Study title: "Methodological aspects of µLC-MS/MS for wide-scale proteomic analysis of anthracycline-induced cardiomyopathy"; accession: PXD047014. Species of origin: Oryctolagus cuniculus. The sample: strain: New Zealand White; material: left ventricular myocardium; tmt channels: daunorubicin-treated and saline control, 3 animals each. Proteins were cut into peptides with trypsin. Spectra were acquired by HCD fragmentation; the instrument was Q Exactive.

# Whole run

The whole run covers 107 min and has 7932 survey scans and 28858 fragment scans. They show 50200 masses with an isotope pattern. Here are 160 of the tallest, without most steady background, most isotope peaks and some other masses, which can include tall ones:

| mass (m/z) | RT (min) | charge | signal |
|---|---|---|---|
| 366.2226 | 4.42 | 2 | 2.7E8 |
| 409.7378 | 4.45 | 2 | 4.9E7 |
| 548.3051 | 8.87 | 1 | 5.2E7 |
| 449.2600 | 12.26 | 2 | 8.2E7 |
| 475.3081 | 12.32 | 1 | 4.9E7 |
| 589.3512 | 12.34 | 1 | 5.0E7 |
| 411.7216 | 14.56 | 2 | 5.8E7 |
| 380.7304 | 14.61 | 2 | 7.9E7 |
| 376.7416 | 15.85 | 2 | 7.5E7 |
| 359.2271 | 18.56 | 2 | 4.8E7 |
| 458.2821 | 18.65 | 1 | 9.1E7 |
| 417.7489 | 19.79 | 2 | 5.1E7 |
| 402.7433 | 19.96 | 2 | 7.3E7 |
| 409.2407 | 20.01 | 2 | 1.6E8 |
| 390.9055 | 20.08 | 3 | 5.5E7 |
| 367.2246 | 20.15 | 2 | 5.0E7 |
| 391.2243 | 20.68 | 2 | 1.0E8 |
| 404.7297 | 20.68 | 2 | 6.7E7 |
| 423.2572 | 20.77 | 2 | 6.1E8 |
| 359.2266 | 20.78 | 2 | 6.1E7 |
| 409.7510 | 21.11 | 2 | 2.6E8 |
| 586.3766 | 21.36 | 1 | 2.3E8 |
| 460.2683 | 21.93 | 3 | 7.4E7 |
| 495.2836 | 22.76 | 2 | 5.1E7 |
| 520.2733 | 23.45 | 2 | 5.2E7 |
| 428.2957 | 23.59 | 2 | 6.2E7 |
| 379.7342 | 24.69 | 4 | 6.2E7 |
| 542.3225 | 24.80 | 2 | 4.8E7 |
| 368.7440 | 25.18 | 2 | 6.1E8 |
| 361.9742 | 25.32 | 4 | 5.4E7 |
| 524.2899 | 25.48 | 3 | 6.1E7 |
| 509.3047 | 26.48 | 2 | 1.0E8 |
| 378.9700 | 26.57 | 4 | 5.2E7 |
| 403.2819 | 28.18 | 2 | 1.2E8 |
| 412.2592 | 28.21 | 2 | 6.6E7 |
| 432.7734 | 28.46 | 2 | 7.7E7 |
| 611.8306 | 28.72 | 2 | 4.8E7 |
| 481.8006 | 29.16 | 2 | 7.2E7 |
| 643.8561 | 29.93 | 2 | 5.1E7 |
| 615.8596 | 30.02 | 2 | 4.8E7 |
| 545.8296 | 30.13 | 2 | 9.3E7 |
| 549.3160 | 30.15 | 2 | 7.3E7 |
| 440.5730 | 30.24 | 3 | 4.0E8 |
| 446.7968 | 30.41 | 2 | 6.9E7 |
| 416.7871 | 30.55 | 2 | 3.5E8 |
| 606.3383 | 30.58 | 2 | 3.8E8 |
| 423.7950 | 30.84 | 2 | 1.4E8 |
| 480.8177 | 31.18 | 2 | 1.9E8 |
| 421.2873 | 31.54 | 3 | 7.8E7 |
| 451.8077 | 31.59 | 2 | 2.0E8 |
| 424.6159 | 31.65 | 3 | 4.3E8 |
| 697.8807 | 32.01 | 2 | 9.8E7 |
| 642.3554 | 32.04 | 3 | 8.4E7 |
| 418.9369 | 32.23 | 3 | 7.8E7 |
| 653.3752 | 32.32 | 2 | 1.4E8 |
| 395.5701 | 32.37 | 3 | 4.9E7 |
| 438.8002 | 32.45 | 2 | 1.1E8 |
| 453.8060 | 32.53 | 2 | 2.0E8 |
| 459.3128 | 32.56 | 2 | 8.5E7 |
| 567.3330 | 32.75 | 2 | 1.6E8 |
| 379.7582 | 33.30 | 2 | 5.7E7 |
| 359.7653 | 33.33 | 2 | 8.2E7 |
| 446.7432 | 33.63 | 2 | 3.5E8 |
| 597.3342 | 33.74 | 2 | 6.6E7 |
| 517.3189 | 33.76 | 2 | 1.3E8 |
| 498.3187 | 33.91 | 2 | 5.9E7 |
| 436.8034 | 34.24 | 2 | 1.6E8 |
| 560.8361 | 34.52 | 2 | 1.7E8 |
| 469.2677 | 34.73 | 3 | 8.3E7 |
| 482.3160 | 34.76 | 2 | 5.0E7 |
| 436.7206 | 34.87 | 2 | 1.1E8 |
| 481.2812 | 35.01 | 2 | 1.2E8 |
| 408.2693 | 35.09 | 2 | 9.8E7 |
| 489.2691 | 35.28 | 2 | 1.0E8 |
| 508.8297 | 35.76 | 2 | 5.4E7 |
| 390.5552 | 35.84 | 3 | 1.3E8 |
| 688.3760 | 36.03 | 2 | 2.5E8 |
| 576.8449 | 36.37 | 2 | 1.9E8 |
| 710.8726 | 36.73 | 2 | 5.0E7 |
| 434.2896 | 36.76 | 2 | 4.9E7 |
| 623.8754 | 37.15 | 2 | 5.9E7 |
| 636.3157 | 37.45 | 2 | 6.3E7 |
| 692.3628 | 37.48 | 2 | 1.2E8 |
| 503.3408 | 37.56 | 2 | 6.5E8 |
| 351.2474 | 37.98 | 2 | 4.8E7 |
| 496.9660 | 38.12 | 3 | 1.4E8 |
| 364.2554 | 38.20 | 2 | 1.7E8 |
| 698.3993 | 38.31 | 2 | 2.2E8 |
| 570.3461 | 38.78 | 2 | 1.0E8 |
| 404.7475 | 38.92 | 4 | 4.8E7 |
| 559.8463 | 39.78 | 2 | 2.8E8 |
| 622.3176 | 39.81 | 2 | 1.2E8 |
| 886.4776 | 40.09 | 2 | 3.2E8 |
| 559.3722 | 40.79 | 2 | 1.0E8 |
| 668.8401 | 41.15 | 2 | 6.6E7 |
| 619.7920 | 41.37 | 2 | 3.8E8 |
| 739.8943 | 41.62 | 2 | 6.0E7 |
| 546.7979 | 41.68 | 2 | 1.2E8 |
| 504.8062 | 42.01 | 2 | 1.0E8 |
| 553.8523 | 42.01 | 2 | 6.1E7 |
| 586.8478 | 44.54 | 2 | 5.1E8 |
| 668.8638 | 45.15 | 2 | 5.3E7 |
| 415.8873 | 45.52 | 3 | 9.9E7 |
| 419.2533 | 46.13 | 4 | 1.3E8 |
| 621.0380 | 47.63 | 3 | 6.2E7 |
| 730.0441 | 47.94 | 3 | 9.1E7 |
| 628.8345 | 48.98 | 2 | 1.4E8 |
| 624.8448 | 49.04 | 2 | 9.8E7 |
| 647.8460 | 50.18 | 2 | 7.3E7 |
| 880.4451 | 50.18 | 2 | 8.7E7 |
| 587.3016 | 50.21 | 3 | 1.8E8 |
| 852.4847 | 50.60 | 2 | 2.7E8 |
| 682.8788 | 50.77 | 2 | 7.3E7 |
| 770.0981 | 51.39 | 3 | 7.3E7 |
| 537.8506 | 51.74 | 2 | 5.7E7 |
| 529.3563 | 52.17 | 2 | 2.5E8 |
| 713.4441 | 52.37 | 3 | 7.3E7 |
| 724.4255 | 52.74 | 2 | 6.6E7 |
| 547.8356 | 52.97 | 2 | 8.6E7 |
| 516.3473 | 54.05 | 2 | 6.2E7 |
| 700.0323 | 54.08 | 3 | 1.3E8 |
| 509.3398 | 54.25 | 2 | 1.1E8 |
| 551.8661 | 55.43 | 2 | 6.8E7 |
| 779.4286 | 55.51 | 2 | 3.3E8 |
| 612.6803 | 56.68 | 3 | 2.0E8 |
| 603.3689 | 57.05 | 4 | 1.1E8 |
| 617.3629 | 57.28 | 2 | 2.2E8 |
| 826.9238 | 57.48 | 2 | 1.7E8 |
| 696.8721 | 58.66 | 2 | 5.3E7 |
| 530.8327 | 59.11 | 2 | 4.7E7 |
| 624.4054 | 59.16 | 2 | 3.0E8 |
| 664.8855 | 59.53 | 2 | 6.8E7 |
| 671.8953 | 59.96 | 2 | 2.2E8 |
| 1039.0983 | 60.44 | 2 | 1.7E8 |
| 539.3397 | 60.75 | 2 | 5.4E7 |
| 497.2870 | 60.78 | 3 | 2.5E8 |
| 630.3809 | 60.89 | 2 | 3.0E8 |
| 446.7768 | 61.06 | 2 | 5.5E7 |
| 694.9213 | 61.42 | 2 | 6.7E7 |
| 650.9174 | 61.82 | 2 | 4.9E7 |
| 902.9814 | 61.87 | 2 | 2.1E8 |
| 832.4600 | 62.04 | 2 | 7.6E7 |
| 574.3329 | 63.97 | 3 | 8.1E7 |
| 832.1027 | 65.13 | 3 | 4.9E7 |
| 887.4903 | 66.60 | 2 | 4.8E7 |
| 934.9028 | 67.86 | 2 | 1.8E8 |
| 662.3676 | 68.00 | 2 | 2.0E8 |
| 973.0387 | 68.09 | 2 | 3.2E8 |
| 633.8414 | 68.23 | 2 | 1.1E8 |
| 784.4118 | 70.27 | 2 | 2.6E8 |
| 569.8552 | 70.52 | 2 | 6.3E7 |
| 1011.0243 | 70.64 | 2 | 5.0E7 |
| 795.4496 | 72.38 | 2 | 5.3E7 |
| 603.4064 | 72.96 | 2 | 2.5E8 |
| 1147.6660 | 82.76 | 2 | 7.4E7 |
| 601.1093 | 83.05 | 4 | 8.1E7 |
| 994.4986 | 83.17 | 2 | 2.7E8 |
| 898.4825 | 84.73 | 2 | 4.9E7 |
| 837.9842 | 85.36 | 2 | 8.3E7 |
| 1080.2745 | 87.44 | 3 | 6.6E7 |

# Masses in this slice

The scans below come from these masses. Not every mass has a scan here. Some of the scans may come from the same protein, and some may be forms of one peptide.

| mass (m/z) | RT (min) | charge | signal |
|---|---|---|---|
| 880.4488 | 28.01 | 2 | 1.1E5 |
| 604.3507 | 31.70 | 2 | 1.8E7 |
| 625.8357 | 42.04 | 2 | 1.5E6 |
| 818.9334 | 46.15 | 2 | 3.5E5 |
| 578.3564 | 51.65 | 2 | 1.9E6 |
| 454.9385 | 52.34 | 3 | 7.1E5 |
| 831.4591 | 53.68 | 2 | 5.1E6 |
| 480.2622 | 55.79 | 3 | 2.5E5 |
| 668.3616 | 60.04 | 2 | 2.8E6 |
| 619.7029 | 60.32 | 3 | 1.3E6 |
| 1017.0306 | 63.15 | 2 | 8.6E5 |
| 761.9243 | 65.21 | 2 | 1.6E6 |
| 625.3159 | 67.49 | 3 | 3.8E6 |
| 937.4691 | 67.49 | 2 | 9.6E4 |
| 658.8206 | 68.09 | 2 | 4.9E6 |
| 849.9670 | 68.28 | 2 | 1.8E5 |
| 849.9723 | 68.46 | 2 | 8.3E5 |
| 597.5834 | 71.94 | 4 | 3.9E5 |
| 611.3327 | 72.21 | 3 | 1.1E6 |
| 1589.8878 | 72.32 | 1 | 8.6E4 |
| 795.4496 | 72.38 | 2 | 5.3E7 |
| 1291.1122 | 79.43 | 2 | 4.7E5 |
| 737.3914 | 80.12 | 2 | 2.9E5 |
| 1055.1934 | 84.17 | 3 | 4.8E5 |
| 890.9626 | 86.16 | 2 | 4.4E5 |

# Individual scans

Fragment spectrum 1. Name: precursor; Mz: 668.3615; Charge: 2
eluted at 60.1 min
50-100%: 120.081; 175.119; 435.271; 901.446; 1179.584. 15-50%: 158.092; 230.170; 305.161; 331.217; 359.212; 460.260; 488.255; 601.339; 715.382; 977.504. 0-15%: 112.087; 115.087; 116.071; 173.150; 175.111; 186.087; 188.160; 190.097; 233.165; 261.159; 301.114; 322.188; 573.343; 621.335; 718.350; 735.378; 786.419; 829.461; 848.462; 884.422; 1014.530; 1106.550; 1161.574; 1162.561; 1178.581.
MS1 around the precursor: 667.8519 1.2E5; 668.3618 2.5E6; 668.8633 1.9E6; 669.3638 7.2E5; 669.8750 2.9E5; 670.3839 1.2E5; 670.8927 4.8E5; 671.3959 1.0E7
Peak assignments: 175.119: y1, 435.271: y3, 901.446: b6, 120.081: imm. F, 230.170: tag ion, 488.255: b2, 305.161: y2-NH3, 715.382: b4, 158.092: y1-NH3, 359.212: b1, 331.217: a1, 601.339: b3, 460.260: a2, 977.504: y8, 848.462: y7, 322.188: y2, 233.165: internal-LF-CO, 112.087: imm. R-NH3, 786.419: b5, 186.087: internal-NA, 1014.530: b7, 735.378: y6, 261.159: internal-LF, 621.335: y5, 301.114: internal-NAD, 884.422: b6-NH3, 573.343: a3, 718.350: y6-NH3
Match: [TMT6plex]-EELNADLFR 99%
Source protein: CXADR-like membrane protein (HSPA8, A0A5F9C6Y7)

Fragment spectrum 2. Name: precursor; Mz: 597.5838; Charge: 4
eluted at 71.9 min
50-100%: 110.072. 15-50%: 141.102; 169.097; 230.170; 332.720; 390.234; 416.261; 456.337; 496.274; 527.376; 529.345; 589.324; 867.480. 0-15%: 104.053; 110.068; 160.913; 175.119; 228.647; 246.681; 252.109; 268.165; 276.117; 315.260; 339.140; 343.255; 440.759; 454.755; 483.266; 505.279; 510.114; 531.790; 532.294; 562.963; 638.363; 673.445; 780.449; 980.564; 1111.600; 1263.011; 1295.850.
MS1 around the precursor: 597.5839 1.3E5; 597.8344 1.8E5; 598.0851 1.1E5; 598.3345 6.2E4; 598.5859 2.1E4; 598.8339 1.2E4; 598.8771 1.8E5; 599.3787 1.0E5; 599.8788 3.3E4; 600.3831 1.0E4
Peak assignments: 110.072: imm. H, 527.376: b3, 169.097: internal-PA, 390.234: b5²⁺, 496.274: b7-H2O²⁺, 867.480: y9, 416.261: y4, 456.337: b2, 589.324: b9²⁺, 332.720: b4²⁺, 529.345: y5, 230.170: tag ion, 141.102: internal-PA-CO, 780.449: y8, 104.053: imm. M, 268.165: internal-PAV, 505.279: b7²⁺, 980.564: y10, 454.755: b6²⁺, 1111.600: y11, 175.119: y1, 252.109: internal-GGH, 339.140: internal-SGGH, 315.260: a1, 343.255: b1
Match: [TMT6plex]-LLAHDETPAVMLSGGHLGALR 99%
Source protein: CAF17 C-terminal domain-containing protein (LOC100354839, G1U487)

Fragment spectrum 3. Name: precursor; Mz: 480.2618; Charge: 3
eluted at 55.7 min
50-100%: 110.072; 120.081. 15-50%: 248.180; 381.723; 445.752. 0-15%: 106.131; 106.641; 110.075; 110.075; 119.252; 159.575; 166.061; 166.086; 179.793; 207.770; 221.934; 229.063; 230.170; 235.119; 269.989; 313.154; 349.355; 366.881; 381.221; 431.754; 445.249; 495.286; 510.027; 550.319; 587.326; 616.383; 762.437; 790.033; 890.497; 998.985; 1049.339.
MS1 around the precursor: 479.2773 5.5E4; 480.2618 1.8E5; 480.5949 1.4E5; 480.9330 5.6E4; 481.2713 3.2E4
Peak assignments: none made
Match: not identified

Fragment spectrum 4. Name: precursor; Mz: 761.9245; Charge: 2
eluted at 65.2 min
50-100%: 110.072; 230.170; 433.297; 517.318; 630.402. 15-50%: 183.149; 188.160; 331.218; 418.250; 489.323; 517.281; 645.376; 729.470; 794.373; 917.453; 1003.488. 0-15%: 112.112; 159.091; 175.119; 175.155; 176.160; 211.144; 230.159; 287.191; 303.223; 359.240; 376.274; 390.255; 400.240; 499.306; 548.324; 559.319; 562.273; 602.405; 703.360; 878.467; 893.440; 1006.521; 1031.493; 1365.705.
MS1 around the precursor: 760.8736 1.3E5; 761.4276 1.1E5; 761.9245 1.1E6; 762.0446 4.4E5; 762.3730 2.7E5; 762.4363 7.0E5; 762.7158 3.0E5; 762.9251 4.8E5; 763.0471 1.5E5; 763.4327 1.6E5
Peak assignments: 230.170: tag ion, 433.297: y2, 630.402: b4, 517.318: b3, 418.250: b2, 645.376: y4, 331.218: b1, 794.373: y5, 729.470: b5, 489.323: a3, 893.440: y6, 303.223: a1, 376.274: y1, 602.405: a4, 390.255: a2, 400.240: b2-H2O, 499.306: b3-H2O, 878.467: b6, 548.324: y3, 1006.521: y7
Match: [TMT6plex]-TSVLVC[Methylthio]PDGK[TMT6plex] 99%
Source protein: Isocitrate dehydrogenase [NADP] (IDH2, A0A5F9DQ55)

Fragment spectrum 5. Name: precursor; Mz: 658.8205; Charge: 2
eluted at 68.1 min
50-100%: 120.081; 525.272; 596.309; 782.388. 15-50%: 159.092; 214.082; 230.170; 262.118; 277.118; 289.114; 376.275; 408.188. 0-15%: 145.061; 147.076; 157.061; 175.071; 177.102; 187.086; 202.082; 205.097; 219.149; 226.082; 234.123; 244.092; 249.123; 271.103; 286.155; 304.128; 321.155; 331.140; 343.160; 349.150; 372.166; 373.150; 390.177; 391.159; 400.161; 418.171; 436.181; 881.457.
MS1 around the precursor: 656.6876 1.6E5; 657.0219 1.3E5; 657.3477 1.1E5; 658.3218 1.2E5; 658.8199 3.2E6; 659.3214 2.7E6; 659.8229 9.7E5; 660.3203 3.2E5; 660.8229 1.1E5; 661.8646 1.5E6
Peak assignments: 120.081: imm. F, 596.309: y3, 782.388: y4, 525.272: y2, 230.170: tag ion, 289.114: b4, 376.275: y1, 408.188: a5, 159.092: imm. W, 262.118: internal-GGF, 214.082: b3-H2O, 881.457: y5, 418.171: b5-H2O, 177.102: internal-GF-CO, 271.103: b4-H2O, 202.082: internal-SGG, 157.061: b2-H2O, 436.181: b5, 147.076: a2, 175.071: b2, 349.150: internal-SGGF, 286.155: internal-VW, 145.061: internal-SG, 205.097: internal-GF
Match: SSGGFVWAC[Methylthio]K[TMT6plex] 99%
Source protein: Isocitrate dehydrogenase [NADP] (IDH2, A0A5F9DQ55)

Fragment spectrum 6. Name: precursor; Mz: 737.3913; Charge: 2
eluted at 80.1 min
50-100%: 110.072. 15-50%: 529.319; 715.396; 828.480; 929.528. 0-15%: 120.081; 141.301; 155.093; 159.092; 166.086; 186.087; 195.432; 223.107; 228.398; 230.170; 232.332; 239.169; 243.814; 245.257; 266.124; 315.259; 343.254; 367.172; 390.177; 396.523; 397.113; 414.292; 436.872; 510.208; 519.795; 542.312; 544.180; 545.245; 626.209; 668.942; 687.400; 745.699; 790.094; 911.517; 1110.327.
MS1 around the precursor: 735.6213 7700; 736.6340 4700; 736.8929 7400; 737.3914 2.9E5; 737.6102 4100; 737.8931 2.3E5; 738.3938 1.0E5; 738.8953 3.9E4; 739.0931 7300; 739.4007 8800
Peak assignments: 110.072: imm. H, 529.319: b3, 715.396: b4, 929.528: b6, 828.480: b5, 911.517: b6-H2O, 230.170: tag ion, 266.124: internal-HQ, 120.081: imm. F, 343.254: b1, 315.259: a1, 166.086: y1, 545.245: y5, 186.087: internal-QG, 390.177: y4-H2O, 414.292: b2, 367.172: internal-THQ, 223.107: y2, 159.092: imm. W, 687.400: a4
Match: [TMT6plex]-IADWLTHQGGF 99%
Source protein: Uncharacterized protein (LOC127488891, G1SS91)

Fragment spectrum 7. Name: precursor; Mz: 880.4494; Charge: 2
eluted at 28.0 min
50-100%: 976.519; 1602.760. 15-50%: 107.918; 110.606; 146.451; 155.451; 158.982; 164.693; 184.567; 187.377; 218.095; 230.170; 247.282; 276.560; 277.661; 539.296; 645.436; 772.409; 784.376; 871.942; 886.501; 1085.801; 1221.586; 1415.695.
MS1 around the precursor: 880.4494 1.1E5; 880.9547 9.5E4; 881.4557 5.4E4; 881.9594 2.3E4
Peak assignments: 976.519: y10, 1415.695: y15, 871.942: precursor-NH3²⁺, 784.376: b6, 539.296: y5, 230.170: tag ion
Match: [TMT6plex]-DGTSGHP[Oxidation]GPIGPP[Oxidation]GPR 30%
Source protein: Collagen type III alpha 1 chain (COL3A1, G1T8J0), if the peptide is right

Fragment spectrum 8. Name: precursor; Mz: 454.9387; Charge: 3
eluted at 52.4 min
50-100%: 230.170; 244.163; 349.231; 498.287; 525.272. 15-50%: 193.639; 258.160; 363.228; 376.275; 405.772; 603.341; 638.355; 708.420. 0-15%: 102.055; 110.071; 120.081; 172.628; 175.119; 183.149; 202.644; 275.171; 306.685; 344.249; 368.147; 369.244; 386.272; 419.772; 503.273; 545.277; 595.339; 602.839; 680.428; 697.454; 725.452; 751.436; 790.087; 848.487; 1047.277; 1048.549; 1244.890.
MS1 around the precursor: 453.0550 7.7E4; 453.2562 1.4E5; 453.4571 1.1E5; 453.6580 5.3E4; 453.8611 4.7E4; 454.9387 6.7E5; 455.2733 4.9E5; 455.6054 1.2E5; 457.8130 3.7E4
Peak assignments: 525.272: y2, 498.287: b2-NH3, 230.170: tag ion, 638.355: y3, 376.275: y1, 708.420: b4-NH3, 193.639: b1²⁺, 363.228: b4²⁺, 258.160: b2²⁺, 697.454: a4, 595.339: b3-NH3, 306.685: b3²⁺, 102.055: imm. E, 725.452: b4, 848.487: y5, 419.772: b5²⁺, 386.272: b1, 751.436: y4
Match: [TMT6plex]-REPIIC[Methylthio]K[TMT6plex] 99%
Source protein: Isocitrate dehydrogenase [NADP] (IDH2, A0A5F9DQ55)

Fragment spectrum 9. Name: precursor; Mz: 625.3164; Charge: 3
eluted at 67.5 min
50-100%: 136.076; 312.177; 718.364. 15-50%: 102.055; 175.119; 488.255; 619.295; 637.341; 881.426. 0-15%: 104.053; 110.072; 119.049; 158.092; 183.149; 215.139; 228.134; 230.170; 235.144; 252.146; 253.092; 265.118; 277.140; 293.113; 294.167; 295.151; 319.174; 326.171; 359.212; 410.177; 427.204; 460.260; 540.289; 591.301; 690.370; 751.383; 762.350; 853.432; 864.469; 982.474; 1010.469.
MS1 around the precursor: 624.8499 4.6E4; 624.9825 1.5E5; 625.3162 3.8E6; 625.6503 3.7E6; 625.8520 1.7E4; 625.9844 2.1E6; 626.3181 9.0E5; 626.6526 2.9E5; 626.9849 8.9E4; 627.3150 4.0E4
Peak assignments: 312.177: y2, 136.076: imm. Y, 718.364: b4, 619.295: b3, 175.119: y1, 488.255: b2, 637.341: y5, 102.055: imm. E, 881.426: b5, 110.072: imm. H, 1010.469: b6, 359.212: b1, 319.174: y5²⁺, 751.383: y6, 293.113: internal-YE, 295.151: y2-NH3, 690.370: a4, 104.053: imm. M, 591.301: a3, 460.260: a2, 427.204: y3, 540.289: y4, 265.118: internal-YE-CO, 864.469: y7, 230.170: tag ion, 410.177: y3-NH3, 294.167: y2-H2O, 253.092: internal-DH, 326.171: internal-PLD, 853.432: a5, 158.092: y1-NH3, 982.474: a6, 228.134: internal-LN
Match: [TMT6plex]-EEMVYELNPLDHR 99%
Source protein: Uncharacterized protein (LOC127488891, G1SS91)

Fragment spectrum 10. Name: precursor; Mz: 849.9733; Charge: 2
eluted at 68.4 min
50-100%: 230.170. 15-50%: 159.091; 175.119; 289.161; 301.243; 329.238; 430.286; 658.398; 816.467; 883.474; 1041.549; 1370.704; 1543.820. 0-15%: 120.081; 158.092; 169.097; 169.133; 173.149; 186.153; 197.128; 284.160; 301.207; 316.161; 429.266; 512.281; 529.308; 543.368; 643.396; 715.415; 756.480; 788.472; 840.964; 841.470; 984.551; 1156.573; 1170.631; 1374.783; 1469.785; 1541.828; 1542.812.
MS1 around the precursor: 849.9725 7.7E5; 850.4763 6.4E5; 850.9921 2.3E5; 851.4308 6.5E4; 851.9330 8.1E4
Peak assignments: 230.170: tag ion, 1041.549: y10, 175.119: y1, 301.243: a1, 329.238: b1, 658.398: b4, 159.091: imm. W, 430.286: b2, 1370.704: y13, 883.474: y8, 816.467: b6, 984.551: b8, 316.161: y3-NH3, 529.308: y5, 158.092: y1-NH3, 197.128: internal-PV, 1170.631: b9, 512.281: y5-NH3, 1156.573: y11, 169.133: internal-PV-CO, 788.472: a6, 284.160: internal-PVS, 841.470: precursor-H2O²⁺ M+1, 543.368: b3, 715.415: b5, 169.097: internal-PA, 840.964: precursor-H2O²⁺
Match: [TMT6plex]-VTLDGTPAWPVSAR 99%
Source protein: Intercellular adhesion molecule 1 (ICAM1, U3KPG6)

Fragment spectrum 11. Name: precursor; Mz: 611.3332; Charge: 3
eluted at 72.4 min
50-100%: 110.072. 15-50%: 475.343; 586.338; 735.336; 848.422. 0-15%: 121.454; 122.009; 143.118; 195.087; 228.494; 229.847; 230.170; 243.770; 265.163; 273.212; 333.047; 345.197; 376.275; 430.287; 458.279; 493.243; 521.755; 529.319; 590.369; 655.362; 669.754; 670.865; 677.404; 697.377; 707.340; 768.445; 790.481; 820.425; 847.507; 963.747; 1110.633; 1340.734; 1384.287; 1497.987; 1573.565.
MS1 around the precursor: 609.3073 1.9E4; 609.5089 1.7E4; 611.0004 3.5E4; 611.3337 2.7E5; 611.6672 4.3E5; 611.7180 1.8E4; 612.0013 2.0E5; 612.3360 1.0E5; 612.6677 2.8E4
Peak assignments: 110.072: imm. H, 735.336: b5, 475.343: y2, 586.338: b4, 848.422: b6, 230.170: tag ion, 376.275: y1, 707.340: a5, 677.404: y4, 195.087: internal-HG, 590.369: y3, 847.507: y6, 820.425: a6, 529.319: b3, 521.755: b8²⁺, 345.197: b1, 493.243: b7²⁺, 458.279: b2, 790.481: y5, 430.287: a2
Match: [TMT6plex]-DLAGC[Methylthio]IHGLSN[Deamidated]VK[TMT6plex] 99%
Source protein: Isocitrate dehydrogenase [NADP] (IDH2, A0A5F9DQ55)

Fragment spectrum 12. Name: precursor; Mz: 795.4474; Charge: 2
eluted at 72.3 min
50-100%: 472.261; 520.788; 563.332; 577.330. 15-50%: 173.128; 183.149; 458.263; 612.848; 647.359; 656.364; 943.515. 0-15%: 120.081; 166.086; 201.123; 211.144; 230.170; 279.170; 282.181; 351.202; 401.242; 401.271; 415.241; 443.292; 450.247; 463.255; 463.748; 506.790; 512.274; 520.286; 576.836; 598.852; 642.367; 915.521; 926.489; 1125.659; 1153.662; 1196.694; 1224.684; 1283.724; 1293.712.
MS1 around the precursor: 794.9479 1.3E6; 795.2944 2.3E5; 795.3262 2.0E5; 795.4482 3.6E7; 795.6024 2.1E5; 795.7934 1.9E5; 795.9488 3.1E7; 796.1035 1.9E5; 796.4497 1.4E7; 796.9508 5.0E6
Peak assignments: 520.788: b8²⁺, 472.261: b7²⁺, 577.330: b9²⁺, 612.848: b10²⁺, 647.359: b11-H2O²⁺, 943.515: b7, 173.128: internal-SI-CO, 656.364: b11²⁺, 183.149: internal-PI-CO, 1125.659: a9, 926.489: b7-NH3, 915.521: a7, 211.144: internal-PI, 166.086: y1, 279.170: y2, 120.081: imm. F, 512.274: b8-NH3²⁺, 463.748: b7-NH3²⁺, 201.123: internal-SI, 1196.694: a10, 1293.712: b11-H2O, 463.255: b7-H2O²⁺, 415.241: b6²⁺, 443.292: b2, 230.170: tag ion, 282.181: internal-PIA, 1224.684: b10, 1153.662: b9
Match: [TMT6plex]-GRPTSTNPIASIF 99%
Source protein: Isocitrate dehydrogenase [NADP] (IDH2, A0A5F9DQ55)

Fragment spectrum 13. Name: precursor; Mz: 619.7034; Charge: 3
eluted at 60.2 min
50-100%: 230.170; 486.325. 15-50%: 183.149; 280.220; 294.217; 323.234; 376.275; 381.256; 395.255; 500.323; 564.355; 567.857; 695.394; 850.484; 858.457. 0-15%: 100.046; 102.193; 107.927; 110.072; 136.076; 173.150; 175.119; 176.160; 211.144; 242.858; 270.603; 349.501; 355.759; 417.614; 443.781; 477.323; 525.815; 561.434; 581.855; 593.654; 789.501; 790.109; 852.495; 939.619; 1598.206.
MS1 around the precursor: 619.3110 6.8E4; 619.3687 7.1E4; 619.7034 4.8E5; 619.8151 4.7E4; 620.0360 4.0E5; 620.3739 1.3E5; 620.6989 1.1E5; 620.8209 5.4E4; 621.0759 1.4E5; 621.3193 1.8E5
Peak assignments: 230.170: tag ion, 395.255: b2²⁺, 564.355: y3, 376.275: y1, 695.394: y4, 500.323: b4²⁺, 294.217: b1²⁺, 858.457: y5, 136.076: imm. Y, 477.323: y2, 443.781: b3²⁺, 581.855: b5²⁺, 789.501: b2
Match: [TMT6plex]-K[TMT6plex]W[Oxidation]PLYMSTK[TMT6plex] 90%
Source protein: Isocitrate dehydrogenase [NADP] (IDH2, A0A5F9DQ55)

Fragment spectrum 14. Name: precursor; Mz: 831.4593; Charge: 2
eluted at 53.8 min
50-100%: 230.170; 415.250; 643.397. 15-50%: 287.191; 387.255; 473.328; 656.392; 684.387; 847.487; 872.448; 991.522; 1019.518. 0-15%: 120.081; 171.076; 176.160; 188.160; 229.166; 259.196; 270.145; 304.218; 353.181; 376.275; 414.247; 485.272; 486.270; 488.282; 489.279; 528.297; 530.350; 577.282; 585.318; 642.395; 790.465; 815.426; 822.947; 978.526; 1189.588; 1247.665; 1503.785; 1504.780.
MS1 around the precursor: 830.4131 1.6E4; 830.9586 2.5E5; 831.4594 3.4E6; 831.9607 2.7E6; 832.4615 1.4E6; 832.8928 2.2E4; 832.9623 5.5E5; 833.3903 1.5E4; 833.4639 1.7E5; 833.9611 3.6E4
Peak assignments: 643.397: y4, 230.170: tag ion, 415.250: b2, 387.255: a2, 287.191: b1, 473.328: y2, 684.387: b5, 656.392: a5, 872.448: b7, 1019.518: b8, 991.522: a8, 847.487: y6, 1247.665: y10, 585.318: b4, 815.426: b6, 978.526: y7, 530.350: y3, 790.465: y5, 259.196: a1, 270.145: internal-P[Oxidation]GV, 120.081: imm. F, 171.076: internal-P[Oxidation]G, 376.275: y1, 822.947: precursor-NH3²⁺, 1189.588: b10, 528.297: b3
Match: [TMT6plex]-GQP[Oxidation]GVMGFP[Oxidation]GPK[TMT6plex] 90%
Source protein: Collagen type III alpha 1 chain (COL3A1, G1T8J0)

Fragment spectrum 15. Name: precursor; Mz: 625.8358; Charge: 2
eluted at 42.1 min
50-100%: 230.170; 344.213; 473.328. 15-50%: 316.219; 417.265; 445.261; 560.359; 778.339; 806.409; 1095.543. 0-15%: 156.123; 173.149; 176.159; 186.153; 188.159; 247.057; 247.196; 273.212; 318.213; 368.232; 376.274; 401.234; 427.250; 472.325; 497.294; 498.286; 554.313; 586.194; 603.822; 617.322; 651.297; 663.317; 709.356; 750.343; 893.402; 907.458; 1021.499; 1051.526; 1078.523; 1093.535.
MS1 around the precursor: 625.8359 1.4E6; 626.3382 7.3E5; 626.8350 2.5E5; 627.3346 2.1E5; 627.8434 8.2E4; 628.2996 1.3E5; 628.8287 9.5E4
Peak assignments: 230.170: tag ion, 344.213: b1, 473.328: y2, 445.261: b2, 806.409: y5, 417.265: a2, 560.359: y3, 316.219: a1, 778.339: b5, 376.274: y1, 709.356: y4, 617.322: precursor-NH3²⁺, 750.343: a5, 907.458: y6, 427.250: b2-H2O, 247.057: internal-PC[Methylthio]
Match: [TMT6plex]-NTPC[Methylthio]SPK[TMT6plex] 99%
Source protein: Uncharacterized protein (LOC127488891, G1SS91)

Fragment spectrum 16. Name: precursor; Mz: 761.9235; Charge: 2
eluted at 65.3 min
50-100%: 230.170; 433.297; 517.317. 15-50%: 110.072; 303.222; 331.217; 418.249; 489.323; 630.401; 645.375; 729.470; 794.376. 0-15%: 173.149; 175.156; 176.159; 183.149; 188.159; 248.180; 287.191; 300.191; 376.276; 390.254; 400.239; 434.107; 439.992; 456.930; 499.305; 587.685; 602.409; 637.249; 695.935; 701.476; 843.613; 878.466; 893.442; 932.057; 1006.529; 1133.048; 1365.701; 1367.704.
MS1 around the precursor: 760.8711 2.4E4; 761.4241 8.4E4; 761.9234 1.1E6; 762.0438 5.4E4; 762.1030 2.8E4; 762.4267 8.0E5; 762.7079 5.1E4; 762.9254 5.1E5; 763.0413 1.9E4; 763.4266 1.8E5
The same precursor as scan 4 and at about the same time. Shared peaks include that scan's b5, b6, y1, y2, y4, y5, y6 and y7.
Peak assignments: 230.170: tag ion, 433.297: y2, 517.317: b3, 630.401: b4, 418.249: b2, 645.375: y4, 729.470: b5, 489.323: a3, 794.376: y5, 331.217: b1, 303.222: a1, 376.276: y1, 878.466: b6, 602.409: a4, 1006.529: y7, 390.254: a2, 893.442: y6, 499.305: b3-H2O, 701.476: a5, 300.191: internal-SVL, 400.239: b2-H2O
Match: [TMT6plex]-TSVLVC[Methylthio]PDGK[TMT6plex] 99%
Source protein: Isocitrate dehydrogenase [NADP] (IDH2, A0A5F9DQ55)

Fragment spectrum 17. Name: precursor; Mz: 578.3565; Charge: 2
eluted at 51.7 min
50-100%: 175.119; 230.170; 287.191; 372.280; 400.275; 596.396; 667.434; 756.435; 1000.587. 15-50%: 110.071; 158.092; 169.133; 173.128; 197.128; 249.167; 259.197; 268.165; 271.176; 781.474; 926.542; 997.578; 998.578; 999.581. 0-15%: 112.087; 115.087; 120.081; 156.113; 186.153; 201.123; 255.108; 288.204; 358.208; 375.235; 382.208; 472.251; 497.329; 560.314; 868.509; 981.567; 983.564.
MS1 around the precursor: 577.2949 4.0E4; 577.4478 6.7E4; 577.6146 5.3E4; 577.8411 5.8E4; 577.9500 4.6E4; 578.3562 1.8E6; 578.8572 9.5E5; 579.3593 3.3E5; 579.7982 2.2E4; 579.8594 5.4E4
Peak assignments: 175.119: y1, 400.275: b2, 287.191: b1, 756.435: y7, 372.280: a2, 596.396: b4, 230.170: tag ion, 667.434: b5, 158.092: y1-NH3, 781.474: b6, 173.128: internal-SL-CO, 169.133: internal-PV-CO, 197.128: internal-PV, 259.197: a1, 268.165: internal-PVA, 271.176: y2-NH3, 868.509: b7, 112.087: imm. R-NH3, 382.208: internal-PVAN, 472.251: y4-NH3, 560.314: y5, 288.204: y2, 497.329: b3, 375.235: y3, 201.123: internal-SL, 358.208: y3-NH3
Match: [TMT6plex]-GLPVANSLR 99%
Source protein: Uncharacterized protein (LOC127488891, G1SS91)

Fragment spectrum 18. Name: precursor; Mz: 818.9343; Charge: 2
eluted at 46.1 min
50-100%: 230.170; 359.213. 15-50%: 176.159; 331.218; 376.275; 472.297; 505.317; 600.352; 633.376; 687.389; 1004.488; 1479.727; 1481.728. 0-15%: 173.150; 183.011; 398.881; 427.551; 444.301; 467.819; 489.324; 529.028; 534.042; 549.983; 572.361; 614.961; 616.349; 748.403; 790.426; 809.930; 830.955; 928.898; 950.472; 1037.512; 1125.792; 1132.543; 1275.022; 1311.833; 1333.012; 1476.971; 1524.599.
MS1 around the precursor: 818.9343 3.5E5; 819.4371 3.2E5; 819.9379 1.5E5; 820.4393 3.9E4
Peak assignments: 230.170: tag ion, 359.213: b1, 633.376: y3, 331.218: a1, 376.275: y1, 1004.488: b7, 600.352: b3, 472.297: b2, 505.317: y2, 687.389: b4, 616.349: y3-NH3, 950.472: y6, 748.403: y4, 572.361: a3, 1132.543: b8, 444.301: a2, 1037.512: y7, 809.930: precursor-H2O²⁺
Match: [TMT6plex]-ELQSMADQEK[TMT6plex] 99%
Source protein: Pyrroline-5-carboxylate reductase (PYCR2, G1SGE5)

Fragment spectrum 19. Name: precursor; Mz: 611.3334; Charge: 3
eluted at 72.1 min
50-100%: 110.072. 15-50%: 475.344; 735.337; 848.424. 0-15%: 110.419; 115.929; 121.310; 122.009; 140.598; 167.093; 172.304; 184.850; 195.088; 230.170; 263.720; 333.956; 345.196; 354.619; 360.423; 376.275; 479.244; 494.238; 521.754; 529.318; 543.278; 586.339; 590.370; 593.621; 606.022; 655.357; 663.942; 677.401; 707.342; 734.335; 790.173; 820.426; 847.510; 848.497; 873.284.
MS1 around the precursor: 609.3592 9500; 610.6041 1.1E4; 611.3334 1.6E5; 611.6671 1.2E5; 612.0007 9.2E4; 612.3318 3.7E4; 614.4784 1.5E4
Same precursor as scan 11 and at about the same time. Recurring here: that scan's b5, b6, b8²⁺, y1, y2, y3, y4 and y6.
Peak assignments: 110.072: imm. H, 475.344: y2, 735.337: b5, 848.424: b6, 376.275: y1, 586.339: b4, 195.088: internal-HG, 230.170: tag ion, 707.342: a5, 677.401: y4, 521.754: b8²⁺, 847.510: y6, 529.318: b3, 590.370: y3, 820.426: a6, 345.196: b1, 167.093: internal-HG-CO
Match: [TMT6plex]-DLAGC[Methylthio]IHGLSN[Deamidated]VK[TMT6plex] 99%
Source protein: Isocitrate dehydrogenase [NADP] (IDH2, A0A5F9DQ55)

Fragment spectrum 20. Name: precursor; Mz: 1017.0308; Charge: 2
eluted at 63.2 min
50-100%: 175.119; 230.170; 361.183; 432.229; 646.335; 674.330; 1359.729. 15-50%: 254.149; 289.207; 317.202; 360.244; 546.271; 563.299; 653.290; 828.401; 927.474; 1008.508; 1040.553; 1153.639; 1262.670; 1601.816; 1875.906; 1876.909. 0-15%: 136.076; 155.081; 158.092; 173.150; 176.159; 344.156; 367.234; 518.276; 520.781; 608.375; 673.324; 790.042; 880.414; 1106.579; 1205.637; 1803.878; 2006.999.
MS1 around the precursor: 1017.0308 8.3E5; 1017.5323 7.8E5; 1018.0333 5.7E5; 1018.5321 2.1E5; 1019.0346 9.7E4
Peak assignments: 1359.729: y12, 432.229: b2, 674.330: b4, 646.335: a4, 361.183: y3, 230.170: tag ion, 175.119: y1, 546.271: b3, 927.474: b7, 289.207: a1, 254.149: internal-PGV, 653.290: y5, 1601.816: y14, 828.401: b6, 1008.508: precursor-NH3²⁺, 317.202: b1, 1262.670: y11, 1040.553: b8, 1153.639: b9, 158.092: y1-NH3, 880.414: y7, 1106.579: y9, 608.375: internal-PGVLIQ, 344.156: y3-NH3, 136.076: imm. Y, 155.081: internal-PG, 367.234: internal-PGVL, 518.276: a3
Match: [TMT6plex]-SDNQPGVLIQVYEGER 99%
Source protein: CXADR-like membrane protein (HSPA8, A0A5F9C6Y7)

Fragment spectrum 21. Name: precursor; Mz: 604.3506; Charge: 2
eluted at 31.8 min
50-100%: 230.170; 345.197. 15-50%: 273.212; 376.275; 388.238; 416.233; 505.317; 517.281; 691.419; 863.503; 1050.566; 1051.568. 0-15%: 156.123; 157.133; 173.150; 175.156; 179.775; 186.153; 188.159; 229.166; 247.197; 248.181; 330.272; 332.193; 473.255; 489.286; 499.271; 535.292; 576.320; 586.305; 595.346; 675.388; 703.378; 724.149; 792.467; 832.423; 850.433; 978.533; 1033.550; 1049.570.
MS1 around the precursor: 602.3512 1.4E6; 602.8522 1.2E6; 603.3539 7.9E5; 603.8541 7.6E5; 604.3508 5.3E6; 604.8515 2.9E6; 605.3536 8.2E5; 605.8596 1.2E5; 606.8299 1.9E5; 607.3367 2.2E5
Peak assignments: 230.170: tag ion, 345.197: b1, 376.275: y1, 505.317: y2, 863.503: y6, 691.419: y4, 416.233: b2, 388.238: a2, 517.281: b3, 832.423: b6, 703.378: b5, 792.467: y5, 675.388: a5, 489.286: a3, 595.346: precursor-H2O²⁺, 586.305: b4-H2O, 499.271: b3-H2O
Match: [TMT6plex]-DATSVEK[TMT6plex] 95%
Source protein: Heterogeneous nuclear ribonucleoprotein A/B (HNRNPAB, A0A5F9DI38)

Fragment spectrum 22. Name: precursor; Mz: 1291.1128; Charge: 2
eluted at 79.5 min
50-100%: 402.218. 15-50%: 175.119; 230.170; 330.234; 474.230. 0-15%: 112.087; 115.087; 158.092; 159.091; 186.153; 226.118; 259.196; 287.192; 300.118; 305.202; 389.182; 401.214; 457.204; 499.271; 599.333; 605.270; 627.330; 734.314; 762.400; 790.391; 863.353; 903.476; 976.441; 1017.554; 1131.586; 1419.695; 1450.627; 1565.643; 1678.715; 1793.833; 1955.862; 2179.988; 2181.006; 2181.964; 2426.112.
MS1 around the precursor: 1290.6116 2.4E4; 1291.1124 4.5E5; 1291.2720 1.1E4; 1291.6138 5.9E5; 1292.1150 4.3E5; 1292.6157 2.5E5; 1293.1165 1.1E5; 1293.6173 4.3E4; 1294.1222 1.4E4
Peak assignments: 402.218: b2, 175.119: y1, 230.170: tag ion, 474.230: y4, 605.270: y5, 627.330: b4, 1450.627: y12, 790.391: b5, 457.204: y4-NH3, 226.118: internal-PQ, 734.314: y6, 762.400: a5, 903.476: b6, 2181.006: y18 M+1, 159.091: imm. W, 1131.586: b8, 287.192: b1, 2179.988: y18, 1565.643: y13, 389.182: internal-PQY, 599.333: a4, 112.087: imm. R-NH3, 158.092: y1-NH3, 863.353: y7, 499.271: b3, 259.196: a1, 976.441: y8, 300.118: internal-PSD, 1419.695: b11
Match: [TMT6plex]-GDPQYLLDSNSWIEEMPSDR 99%
Source protein: Uncharacterized protein (LOC127488891, G1SS91)

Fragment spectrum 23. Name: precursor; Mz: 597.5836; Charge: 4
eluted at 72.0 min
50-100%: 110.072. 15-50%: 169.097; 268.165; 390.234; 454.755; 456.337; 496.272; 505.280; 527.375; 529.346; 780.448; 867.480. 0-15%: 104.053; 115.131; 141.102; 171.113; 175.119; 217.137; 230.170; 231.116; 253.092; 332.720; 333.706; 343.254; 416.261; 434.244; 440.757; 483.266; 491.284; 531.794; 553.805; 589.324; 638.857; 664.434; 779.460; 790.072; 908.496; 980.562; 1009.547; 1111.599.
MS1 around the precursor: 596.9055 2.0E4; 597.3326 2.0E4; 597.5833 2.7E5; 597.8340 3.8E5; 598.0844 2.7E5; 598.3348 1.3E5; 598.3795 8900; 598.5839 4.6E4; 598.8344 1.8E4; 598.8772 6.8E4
Same precursor as scan 2 and at about the same time. Recurring here: that scan's b9²⁺, y1, y4, y5, y8, y9, y10 and y11.
Peak assignments: 110.072: imm. H, 527.375: b3, 390.234: b5²⁺, 169.097: internal-PA, 867.480: y9, 505.280: b7²⁺, 780.448: y8, 454.755: b6²⁺, 496.272: b7-H2O²⁺, 456.337: b2, 268.165: internal-PAV, 529.346: y5, 416.261: y4, 589.324: b9²⁺, 1111.599: y11, 980.562: y10, 141.102: internal-PA-CO, 104.053: imm. M, 343.254: b1, 332.720: b4²⁺, 171.113: internal-AV, 230.170: tag ion, 175.119: y1, 553.805: b8²⁺, 434.244: y9²⁺, 779.460: b5, 1009.547: b7, 908.496: b6, 253.092: internal-HD, 664.434: b4, 638.857: b10²⁺, 231.116: internal-VM, 333.706: y6²⁺
Match: [TMT6plex]-LLAHDETPAVMLSGGHLGALR 99%
Source protein: CAF17 C-terminal domain-containing protein (LOC100354839, G1U487)

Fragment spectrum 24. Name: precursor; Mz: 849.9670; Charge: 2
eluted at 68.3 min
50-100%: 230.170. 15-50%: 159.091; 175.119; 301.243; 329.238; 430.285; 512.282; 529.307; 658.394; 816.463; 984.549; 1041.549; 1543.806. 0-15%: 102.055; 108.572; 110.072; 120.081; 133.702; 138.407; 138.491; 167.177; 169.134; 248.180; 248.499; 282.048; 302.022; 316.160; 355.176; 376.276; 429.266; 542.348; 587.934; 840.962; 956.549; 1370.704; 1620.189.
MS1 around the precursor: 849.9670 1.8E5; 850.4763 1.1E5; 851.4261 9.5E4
Same precursor as scan 10 and at about the same time. Recurring here: scan 10's b2, b4, b6, b8, y1, y5, y10 and y13.
Peak assignments: 230.170: tag ion, 1041.549: y10, 301.243: a1, 159.091: imm. W, 175.119: y1, 329.238: b1, 658.394: b4, 430.285: b2, 529.307: y5, 816.463: b6, 984.549: b8, 512.282: y5-NH3, 1370.704: y13, 840.962: precursor-H2O²⁺, 316.160: y3-NH3, 355.176: internal-PAW
Match: [TMT6plex]-VTLDGTPAWPVSAR 90%
Source protein: Intercellular adhesion molecule 1 (ICAM1, U3KPG6)

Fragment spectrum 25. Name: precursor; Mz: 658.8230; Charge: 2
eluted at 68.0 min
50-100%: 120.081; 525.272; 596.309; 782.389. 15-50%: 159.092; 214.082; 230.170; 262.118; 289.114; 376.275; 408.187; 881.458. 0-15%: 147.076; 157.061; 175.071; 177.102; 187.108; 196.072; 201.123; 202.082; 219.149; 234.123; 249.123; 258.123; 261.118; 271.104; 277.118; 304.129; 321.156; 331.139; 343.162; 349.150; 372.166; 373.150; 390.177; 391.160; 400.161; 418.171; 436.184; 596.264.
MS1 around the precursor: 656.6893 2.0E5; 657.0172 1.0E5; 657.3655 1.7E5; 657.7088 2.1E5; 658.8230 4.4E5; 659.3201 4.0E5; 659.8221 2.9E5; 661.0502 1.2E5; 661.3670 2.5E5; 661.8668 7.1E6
Same precursor as scan 5 and at about the same time. Shared peaks include scan 5's b2, b4, b5, y1, y2, y3, y4 and y5.
Peak assignments: 120.081: imm. F, 782.389: y4, 596.309: y3, 525.272: y2, 230.170: tag ion, 376.275: y1, 408.187: a5, 289.114: b4, 159.092: imm. W, 881.458: y5, 214.082: b3-H2O, 262.118: internal-GGF, 271.104: b4-H2O, 436.184: b5, 147.076: a2, 202.082: internal-SGG, 157.061: b2-H2O, 418.171: b5-H2O, 175.071: b2, 258.123: internal-WA, 261.118: a4, 349.150: internal-SGGF
Match: SSGGFVWAC[Methylthio]K[TMT6plex] 99%
Source protein: Isocitrate dehydrogenase [NADP] (IDH2, A0A5F9DQ55)

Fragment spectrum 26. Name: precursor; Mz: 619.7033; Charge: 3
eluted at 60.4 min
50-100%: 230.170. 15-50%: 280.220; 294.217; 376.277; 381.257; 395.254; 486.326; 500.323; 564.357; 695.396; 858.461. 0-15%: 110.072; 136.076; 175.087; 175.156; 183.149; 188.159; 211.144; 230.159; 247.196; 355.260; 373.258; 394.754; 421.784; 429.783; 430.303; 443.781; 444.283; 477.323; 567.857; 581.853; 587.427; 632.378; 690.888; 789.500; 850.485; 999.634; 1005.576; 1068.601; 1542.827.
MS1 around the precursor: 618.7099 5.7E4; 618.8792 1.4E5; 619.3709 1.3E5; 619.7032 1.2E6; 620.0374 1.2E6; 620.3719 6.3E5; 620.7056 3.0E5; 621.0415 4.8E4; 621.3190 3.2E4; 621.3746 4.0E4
Same precursor as scan 13 and at about the same time. The peaks in common include scan 13's b3²⁺, b4²⁺, b5²⁺, y1, y2, y3, y4 and y5.
Peak assignments: 230.170: tag ion, 395.254: b2²⁺, 564.357: y3, 695.396: y4, 500.323: b4²⁺, 294.217: b1²⁺, 376.277: y1, 858.461: y5, 136.076: imm. Y, 477.323: y2, 581.853: b5²⁺, 1068.601: y7, 587.427: b1, 183.149: internal-PL-CO, 789.500: b2, 211.144: internal-PL, 690.888: b7²⁺, 999.634: b4, 230.159: y2-H2O²⁺, 444.283: b3²⁺ M+1, 443.781: b3²⁺
Match: [TMT6plex]-K[TMT6plex]W[Oxidation]PLYMSTK[TMT6plex] 90%
Source protein: Isocitrate dehydrogenase [NADP] (IDH2, A0A5F9DQ55)

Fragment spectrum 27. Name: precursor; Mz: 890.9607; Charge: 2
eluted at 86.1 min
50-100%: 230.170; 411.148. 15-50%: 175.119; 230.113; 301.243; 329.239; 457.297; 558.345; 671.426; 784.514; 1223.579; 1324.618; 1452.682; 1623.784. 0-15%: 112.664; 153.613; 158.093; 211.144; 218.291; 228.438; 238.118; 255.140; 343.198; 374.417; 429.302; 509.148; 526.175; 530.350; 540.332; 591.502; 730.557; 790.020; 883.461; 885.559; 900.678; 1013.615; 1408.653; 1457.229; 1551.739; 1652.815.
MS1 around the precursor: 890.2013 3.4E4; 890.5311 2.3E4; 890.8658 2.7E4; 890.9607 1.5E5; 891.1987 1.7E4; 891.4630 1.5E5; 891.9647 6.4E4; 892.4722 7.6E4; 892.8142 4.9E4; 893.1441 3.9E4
Peak assignments: 230.170: tag ion, 411.148: y3, 329.239: b1, 558.345: b3, 301.243: a1, 175.119: y1, 784.514: b5, 671.426: b4, 457.297: b2, 230.113: internal-QT, 1452.682: y12, 1324.618: y11, 1223.579: y10, 526.175: y4, 885.559: b6, 158.093: y1-NH3, 343.198: internal-QTI, 540.332: b3-H2O, 1013.615: b7, 530.350: a3, 429.302: a2, 509.148: y4-NH3
Match: [TMT6plex]-VQTIITQLEDSC[Methylthio]R 99%
Source protein: RING-type E3 ubiquitin transferase (TRIM63, G1T5N4)

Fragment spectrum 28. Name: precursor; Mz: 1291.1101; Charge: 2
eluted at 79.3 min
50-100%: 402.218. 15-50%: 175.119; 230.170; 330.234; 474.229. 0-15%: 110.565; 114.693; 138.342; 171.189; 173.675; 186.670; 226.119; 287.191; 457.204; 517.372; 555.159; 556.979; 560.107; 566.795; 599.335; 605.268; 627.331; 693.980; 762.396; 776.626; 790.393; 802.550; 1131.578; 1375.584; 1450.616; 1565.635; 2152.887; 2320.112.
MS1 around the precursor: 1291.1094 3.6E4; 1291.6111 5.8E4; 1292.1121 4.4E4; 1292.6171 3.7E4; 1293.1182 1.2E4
Same precursor as scan 22 and at about the same time. Shared peaks include scan 22's b4, b5, b8, y1, y4, y5, y12 and y13.
Peak assignments: 402.218: b2, 175.119: y1, 230.170: tag ion, 474.229: y4, 627.331: b4, 790.393: b5, 226.119: internal-PQ, 287.191: b1, 605.268: y5, 1450.616: y12, 762.396: a5, 1131.578: b8, 457.204: y4-NH3, 1565.635: y13, 599.335: a4
Match: [TMT6plex]-GDPQYLLDSNSWIEEMPSDR 90%
Source protein: Uncharacterized protein (LOC127488891, G1SS91)

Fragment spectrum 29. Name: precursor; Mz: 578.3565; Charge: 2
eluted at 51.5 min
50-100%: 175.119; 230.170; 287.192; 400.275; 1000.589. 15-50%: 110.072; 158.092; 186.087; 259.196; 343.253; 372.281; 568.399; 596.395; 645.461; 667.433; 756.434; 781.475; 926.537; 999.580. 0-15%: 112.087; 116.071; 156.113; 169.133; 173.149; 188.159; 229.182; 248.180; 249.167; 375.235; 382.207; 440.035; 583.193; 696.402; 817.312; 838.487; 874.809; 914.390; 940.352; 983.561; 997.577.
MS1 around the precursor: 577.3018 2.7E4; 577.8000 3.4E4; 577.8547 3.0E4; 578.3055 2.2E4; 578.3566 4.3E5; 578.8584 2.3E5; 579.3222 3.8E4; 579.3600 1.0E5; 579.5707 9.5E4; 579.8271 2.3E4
Same precursor as scan 17 and at about the same time. Recurring here: scan 17's b1, b2, b4, b5, b6, y1, y3 and y7.
Peak assignments: 175.119: y1, 400.275: b2, 287.192: b1, 230.170: tag ion, 756.434: y7, 372.281: a2, 596.395: b4, 158.092: y1-NH3, 667.433: b5, 781.475: b6, 186.087: internal-AN, 568.399: a4, 259.196: a1, 112.087: imm. R-NH3, 382.207: internal-PVAN, 375.235: y3
Match: [TMT6plex]-GLPVANSLR 98%
Source protein: Uncharacterized protein (LOC127488891, G1SS91)

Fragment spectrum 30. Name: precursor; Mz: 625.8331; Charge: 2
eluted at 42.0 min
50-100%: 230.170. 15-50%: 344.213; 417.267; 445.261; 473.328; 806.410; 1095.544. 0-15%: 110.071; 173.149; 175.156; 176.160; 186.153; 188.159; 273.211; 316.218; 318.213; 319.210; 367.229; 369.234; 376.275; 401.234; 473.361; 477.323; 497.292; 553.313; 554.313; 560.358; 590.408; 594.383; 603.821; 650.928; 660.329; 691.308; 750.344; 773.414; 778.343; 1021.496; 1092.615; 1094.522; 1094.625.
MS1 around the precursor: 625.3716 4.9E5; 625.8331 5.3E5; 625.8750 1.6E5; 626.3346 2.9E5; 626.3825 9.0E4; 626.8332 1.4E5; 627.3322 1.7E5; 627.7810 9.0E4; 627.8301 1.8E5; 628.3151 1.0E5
Same precursor as scan 15 and at about the same time. Shared peaks include scan 15's b1, b2, b5, y1, y2, y3 and y5.
Peak assignments: 230.170: tag ion, 473.328: y2, 344.213: b1, 806.410: y5, 445.261: b2, 417.267: a2, 376.275: y1, 560.358: y3, 316.218: a1, 778.343: b5, 750.344: a5, 691.308: b4
Match: [TMT6plex]-NTPC[Methylthio]SPK[TMT6plex] 90%
Source protein: Uncharacterized protein (LOC127488891, G1SS91)

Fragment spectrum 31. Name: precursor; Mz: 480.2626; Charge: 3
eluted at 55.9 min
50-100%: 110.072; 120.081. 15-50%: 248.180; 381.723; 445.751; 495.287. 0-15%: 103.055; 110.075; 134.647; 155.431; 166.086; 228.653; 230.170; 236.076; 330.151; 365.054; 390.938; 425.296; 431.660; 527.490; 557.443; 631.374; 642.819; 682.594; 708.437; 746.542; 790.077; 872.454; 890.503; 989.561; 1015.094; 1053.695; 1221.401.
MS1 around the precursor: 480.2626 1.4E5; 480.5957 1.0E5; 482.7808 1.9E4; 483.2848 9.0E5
Peak assignments: 445.751: y7²⁺, 381.723: y6²⁺, 230.170: tag ion, 890.503: y7
Match: [TMT6plex]-SGSSQSTSRRR picked at isotope +1 35%
Source protein: Serine/arginine repetitive matrix 2 (SRRM2, A0A5F9CZG2), if the peptide is right

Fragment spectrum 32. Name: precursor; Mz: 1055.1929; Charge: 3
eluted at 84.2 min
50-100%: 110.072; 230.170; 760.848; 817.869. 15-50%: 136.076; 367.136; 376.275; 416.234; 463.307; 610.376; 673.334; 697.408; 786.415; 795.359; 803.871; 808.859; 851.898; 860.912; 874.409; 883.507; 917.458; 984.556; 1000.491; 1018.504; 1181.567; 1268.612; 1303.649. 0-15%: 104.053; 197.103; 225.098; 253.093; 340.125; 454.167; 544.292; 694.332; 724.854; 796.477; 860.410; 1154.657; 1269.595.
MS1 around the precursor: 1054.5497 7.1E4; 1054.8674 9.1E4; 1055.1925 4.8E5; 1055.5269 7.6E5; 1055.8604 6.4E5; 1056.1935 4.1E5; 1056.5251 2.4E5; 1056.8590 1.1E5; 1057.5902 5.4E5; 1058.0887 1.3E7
Peak assignments: 110.072: imm. H, 230.170: tag ion, 817.869: b12²⁺, 760.848: b11²⁺, 697.408: y4, 673.334: b4, 917.458: b6, 376.275: y1, 786.415: b5, 416.234: b2, 1018.504: b7, 883.507: y6, 136.076: imm. Y, 463.307: y2, 984.556: y7, 1268.612: b9, 874.409: b13²⁺, 1303.649: y10, 1181.567: b8, 1000.491: b7-H2O, 367.136: internal-HDN, 610.376: y3, 808.859: b12-H2O²⁺, 253.093: internal-HD, 340.125: internal-SHD, 796.477: y5, 225.098: internal-SH, 197.103: internal-SH-CO, 1154.657: y9, 104.053: imm. M, 454.167: internal-SHDN, 694.332: b10-H2O²⁺, 544.292: b3
Match: [TMT6plex]-ADQELMTYSHDNIIC[Methylthio]GITSVSFSK[TMT6plex] 99%
Source protein: a variant or close relative of G protein subunit beta 4 (GNB4, G1SEC9)

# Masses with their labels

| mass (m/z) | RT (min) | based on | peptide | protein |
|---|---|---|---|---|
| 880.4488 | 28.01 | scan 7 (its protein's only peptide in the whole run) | [TMT6plex]-DGTSGHP[Oxidation]GPIGPP[Oxidation]GPR (only a guess) | COL3A1, if the peptide is right (rests on one peptide) |
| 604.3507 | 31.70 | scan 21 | [TMT6plex]-DATSVEK[TMT6plex] | HNRNPAB |
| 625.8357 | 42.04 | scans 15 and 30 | [TMT6plex]-NTPC[Methylthio]SPK[TMT6plex] | Uncharacterized protein (G1SS91) |
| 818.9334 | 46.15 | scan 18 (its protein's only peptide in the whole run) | [TMT6plex]-ELQSMADQEK[TMT6plex] | PYCR2 (rests on one peptide) |
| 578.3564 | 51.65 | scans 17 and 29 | [TMT6plex]-GLPVANSLR | Uncharacterized protein (G1SS91) |
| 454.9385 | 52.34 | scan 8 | [TMT6plex]-REPIIC[Methylthio]K[TMT6plex] | IDH2 |
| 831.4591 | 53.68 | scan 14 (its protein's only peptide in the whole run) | [TMT6plex]-GQP[Oxidation]GVMGFP[Oxidation]GPK[TMT6plex] | COL3A1 (rests on one peptide) |
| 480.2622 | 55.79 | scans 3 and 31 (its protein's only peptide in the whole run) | [TMT6plex]-SGSSQSTSRRR picked at isotope +1 (only a guess) | SRRM2, if the peptide is right (rests on one peptide) |
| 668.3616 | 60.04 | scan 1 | [TMT6plex]-EELNADLFR | HSPA8 |
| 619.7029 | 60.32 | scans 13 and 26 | [TMT6plex]-K[TMT6plex]W[Oxidation]PLYMSTK[TMT6plex] | IDH2 |
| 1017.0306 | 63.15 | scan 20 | [TMT6plex]-SDNQPGVLIQVYEGER | HSPA8 |
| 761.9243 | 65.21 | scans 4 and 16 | [TMT6plex]-TSVLVC[Methylthio]PDGK[TMT6plex] | IDH2 |
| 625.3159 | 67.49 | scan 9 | [TMT6plex]-EEMVYELNPLDHR | Uncharacterized protein (G1SS91) |
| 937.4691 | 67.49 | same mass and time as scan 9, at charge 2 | [TMT6plex]-EEMVYELNPLDHR | Uncharacterized protein (G1SS91) |
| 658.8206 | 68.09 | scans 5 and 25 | SSGGFVWAC[Methylthio]K[TMT6plex] | IDH2 |
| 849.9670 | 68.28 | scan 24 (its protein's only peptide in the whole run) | [TMT6plex]-VTLDGTPAWPVSAR | ICAM1 (rests on one peptide) |
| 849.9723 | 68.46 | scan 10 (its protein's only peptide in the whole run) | [TMT6plex]-VTLDGTPAWPVSAR | ICAM1 (rests on one peptide) |
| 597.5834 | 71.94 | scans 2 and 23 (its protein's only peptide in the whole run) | [TMT6plex]-LLAHDETPAVMLSGGHLGALR | CAF17 C-terminal domain-containing protein (G1U487) (rests on one peptide) |
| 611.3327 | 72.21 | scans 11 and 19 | [TMT6plex]-DLAGC[Methylthio]IHGLSN[Deamidated]VK[TMT6plex] | IDH2 |
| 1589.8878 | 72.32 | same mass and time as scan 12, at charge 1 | [TMT6plex]-GRPTSTNPIASIF | IDH2 |
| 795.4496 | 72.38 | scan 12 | [TMT6plex]-GRPTSTNPIASIF | IDH2 |
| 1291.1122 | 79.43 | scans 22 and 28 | [TMT6plex]-GDPQYLLDSNSWIEEMPSDR | Uncharacterized protein (G1SS91) |
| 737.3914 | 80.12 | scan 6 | [TMT6plex]-IADWLTHQGGF | Uncharacterized protein (G1SS91) |
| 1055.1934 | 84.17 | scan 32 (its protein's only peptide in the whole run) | [TMT6plex]-ADQELMTYSHDNIIC[Methylthio]GITSVSFSK[TMT6plex] | a variant or close relative of GNB4 (rests on one peptide) |
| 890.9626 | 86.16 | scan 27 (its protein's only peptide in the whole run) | [TMT6plex]-VQTIITQLEDSC[Methylthio]R | TRIM63 (rests on one peptide) |

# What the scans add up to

- Scans 1 and 20: 2 peptides of CXADR-like membrane protein (HSPA8, A0A5F9C6Y7). These scans cover residues 574-582 and 703-718 of its 917 residues.
- Scans 4, 5, 8, 11, 12, 13, 16, 19, 25 and 26: 6 peptides of Isocitrate dehydrogenase [NADP] (IDH2, A0A5F9DQ55). These scans cover residues 167-173, 261-269, 318-327, 349-358, 379-391 and 432-444 of its 470 residues.
- Scans 6, 9, 15, 17, 22, 28, 29 and 30: 5 peptides of Uncharacterized protein (LOC127488891, G1SS91). These scans cover residues 65-71, 551-559, 941-953, 1284-1294 and 1696-1715 of its 1743 residues.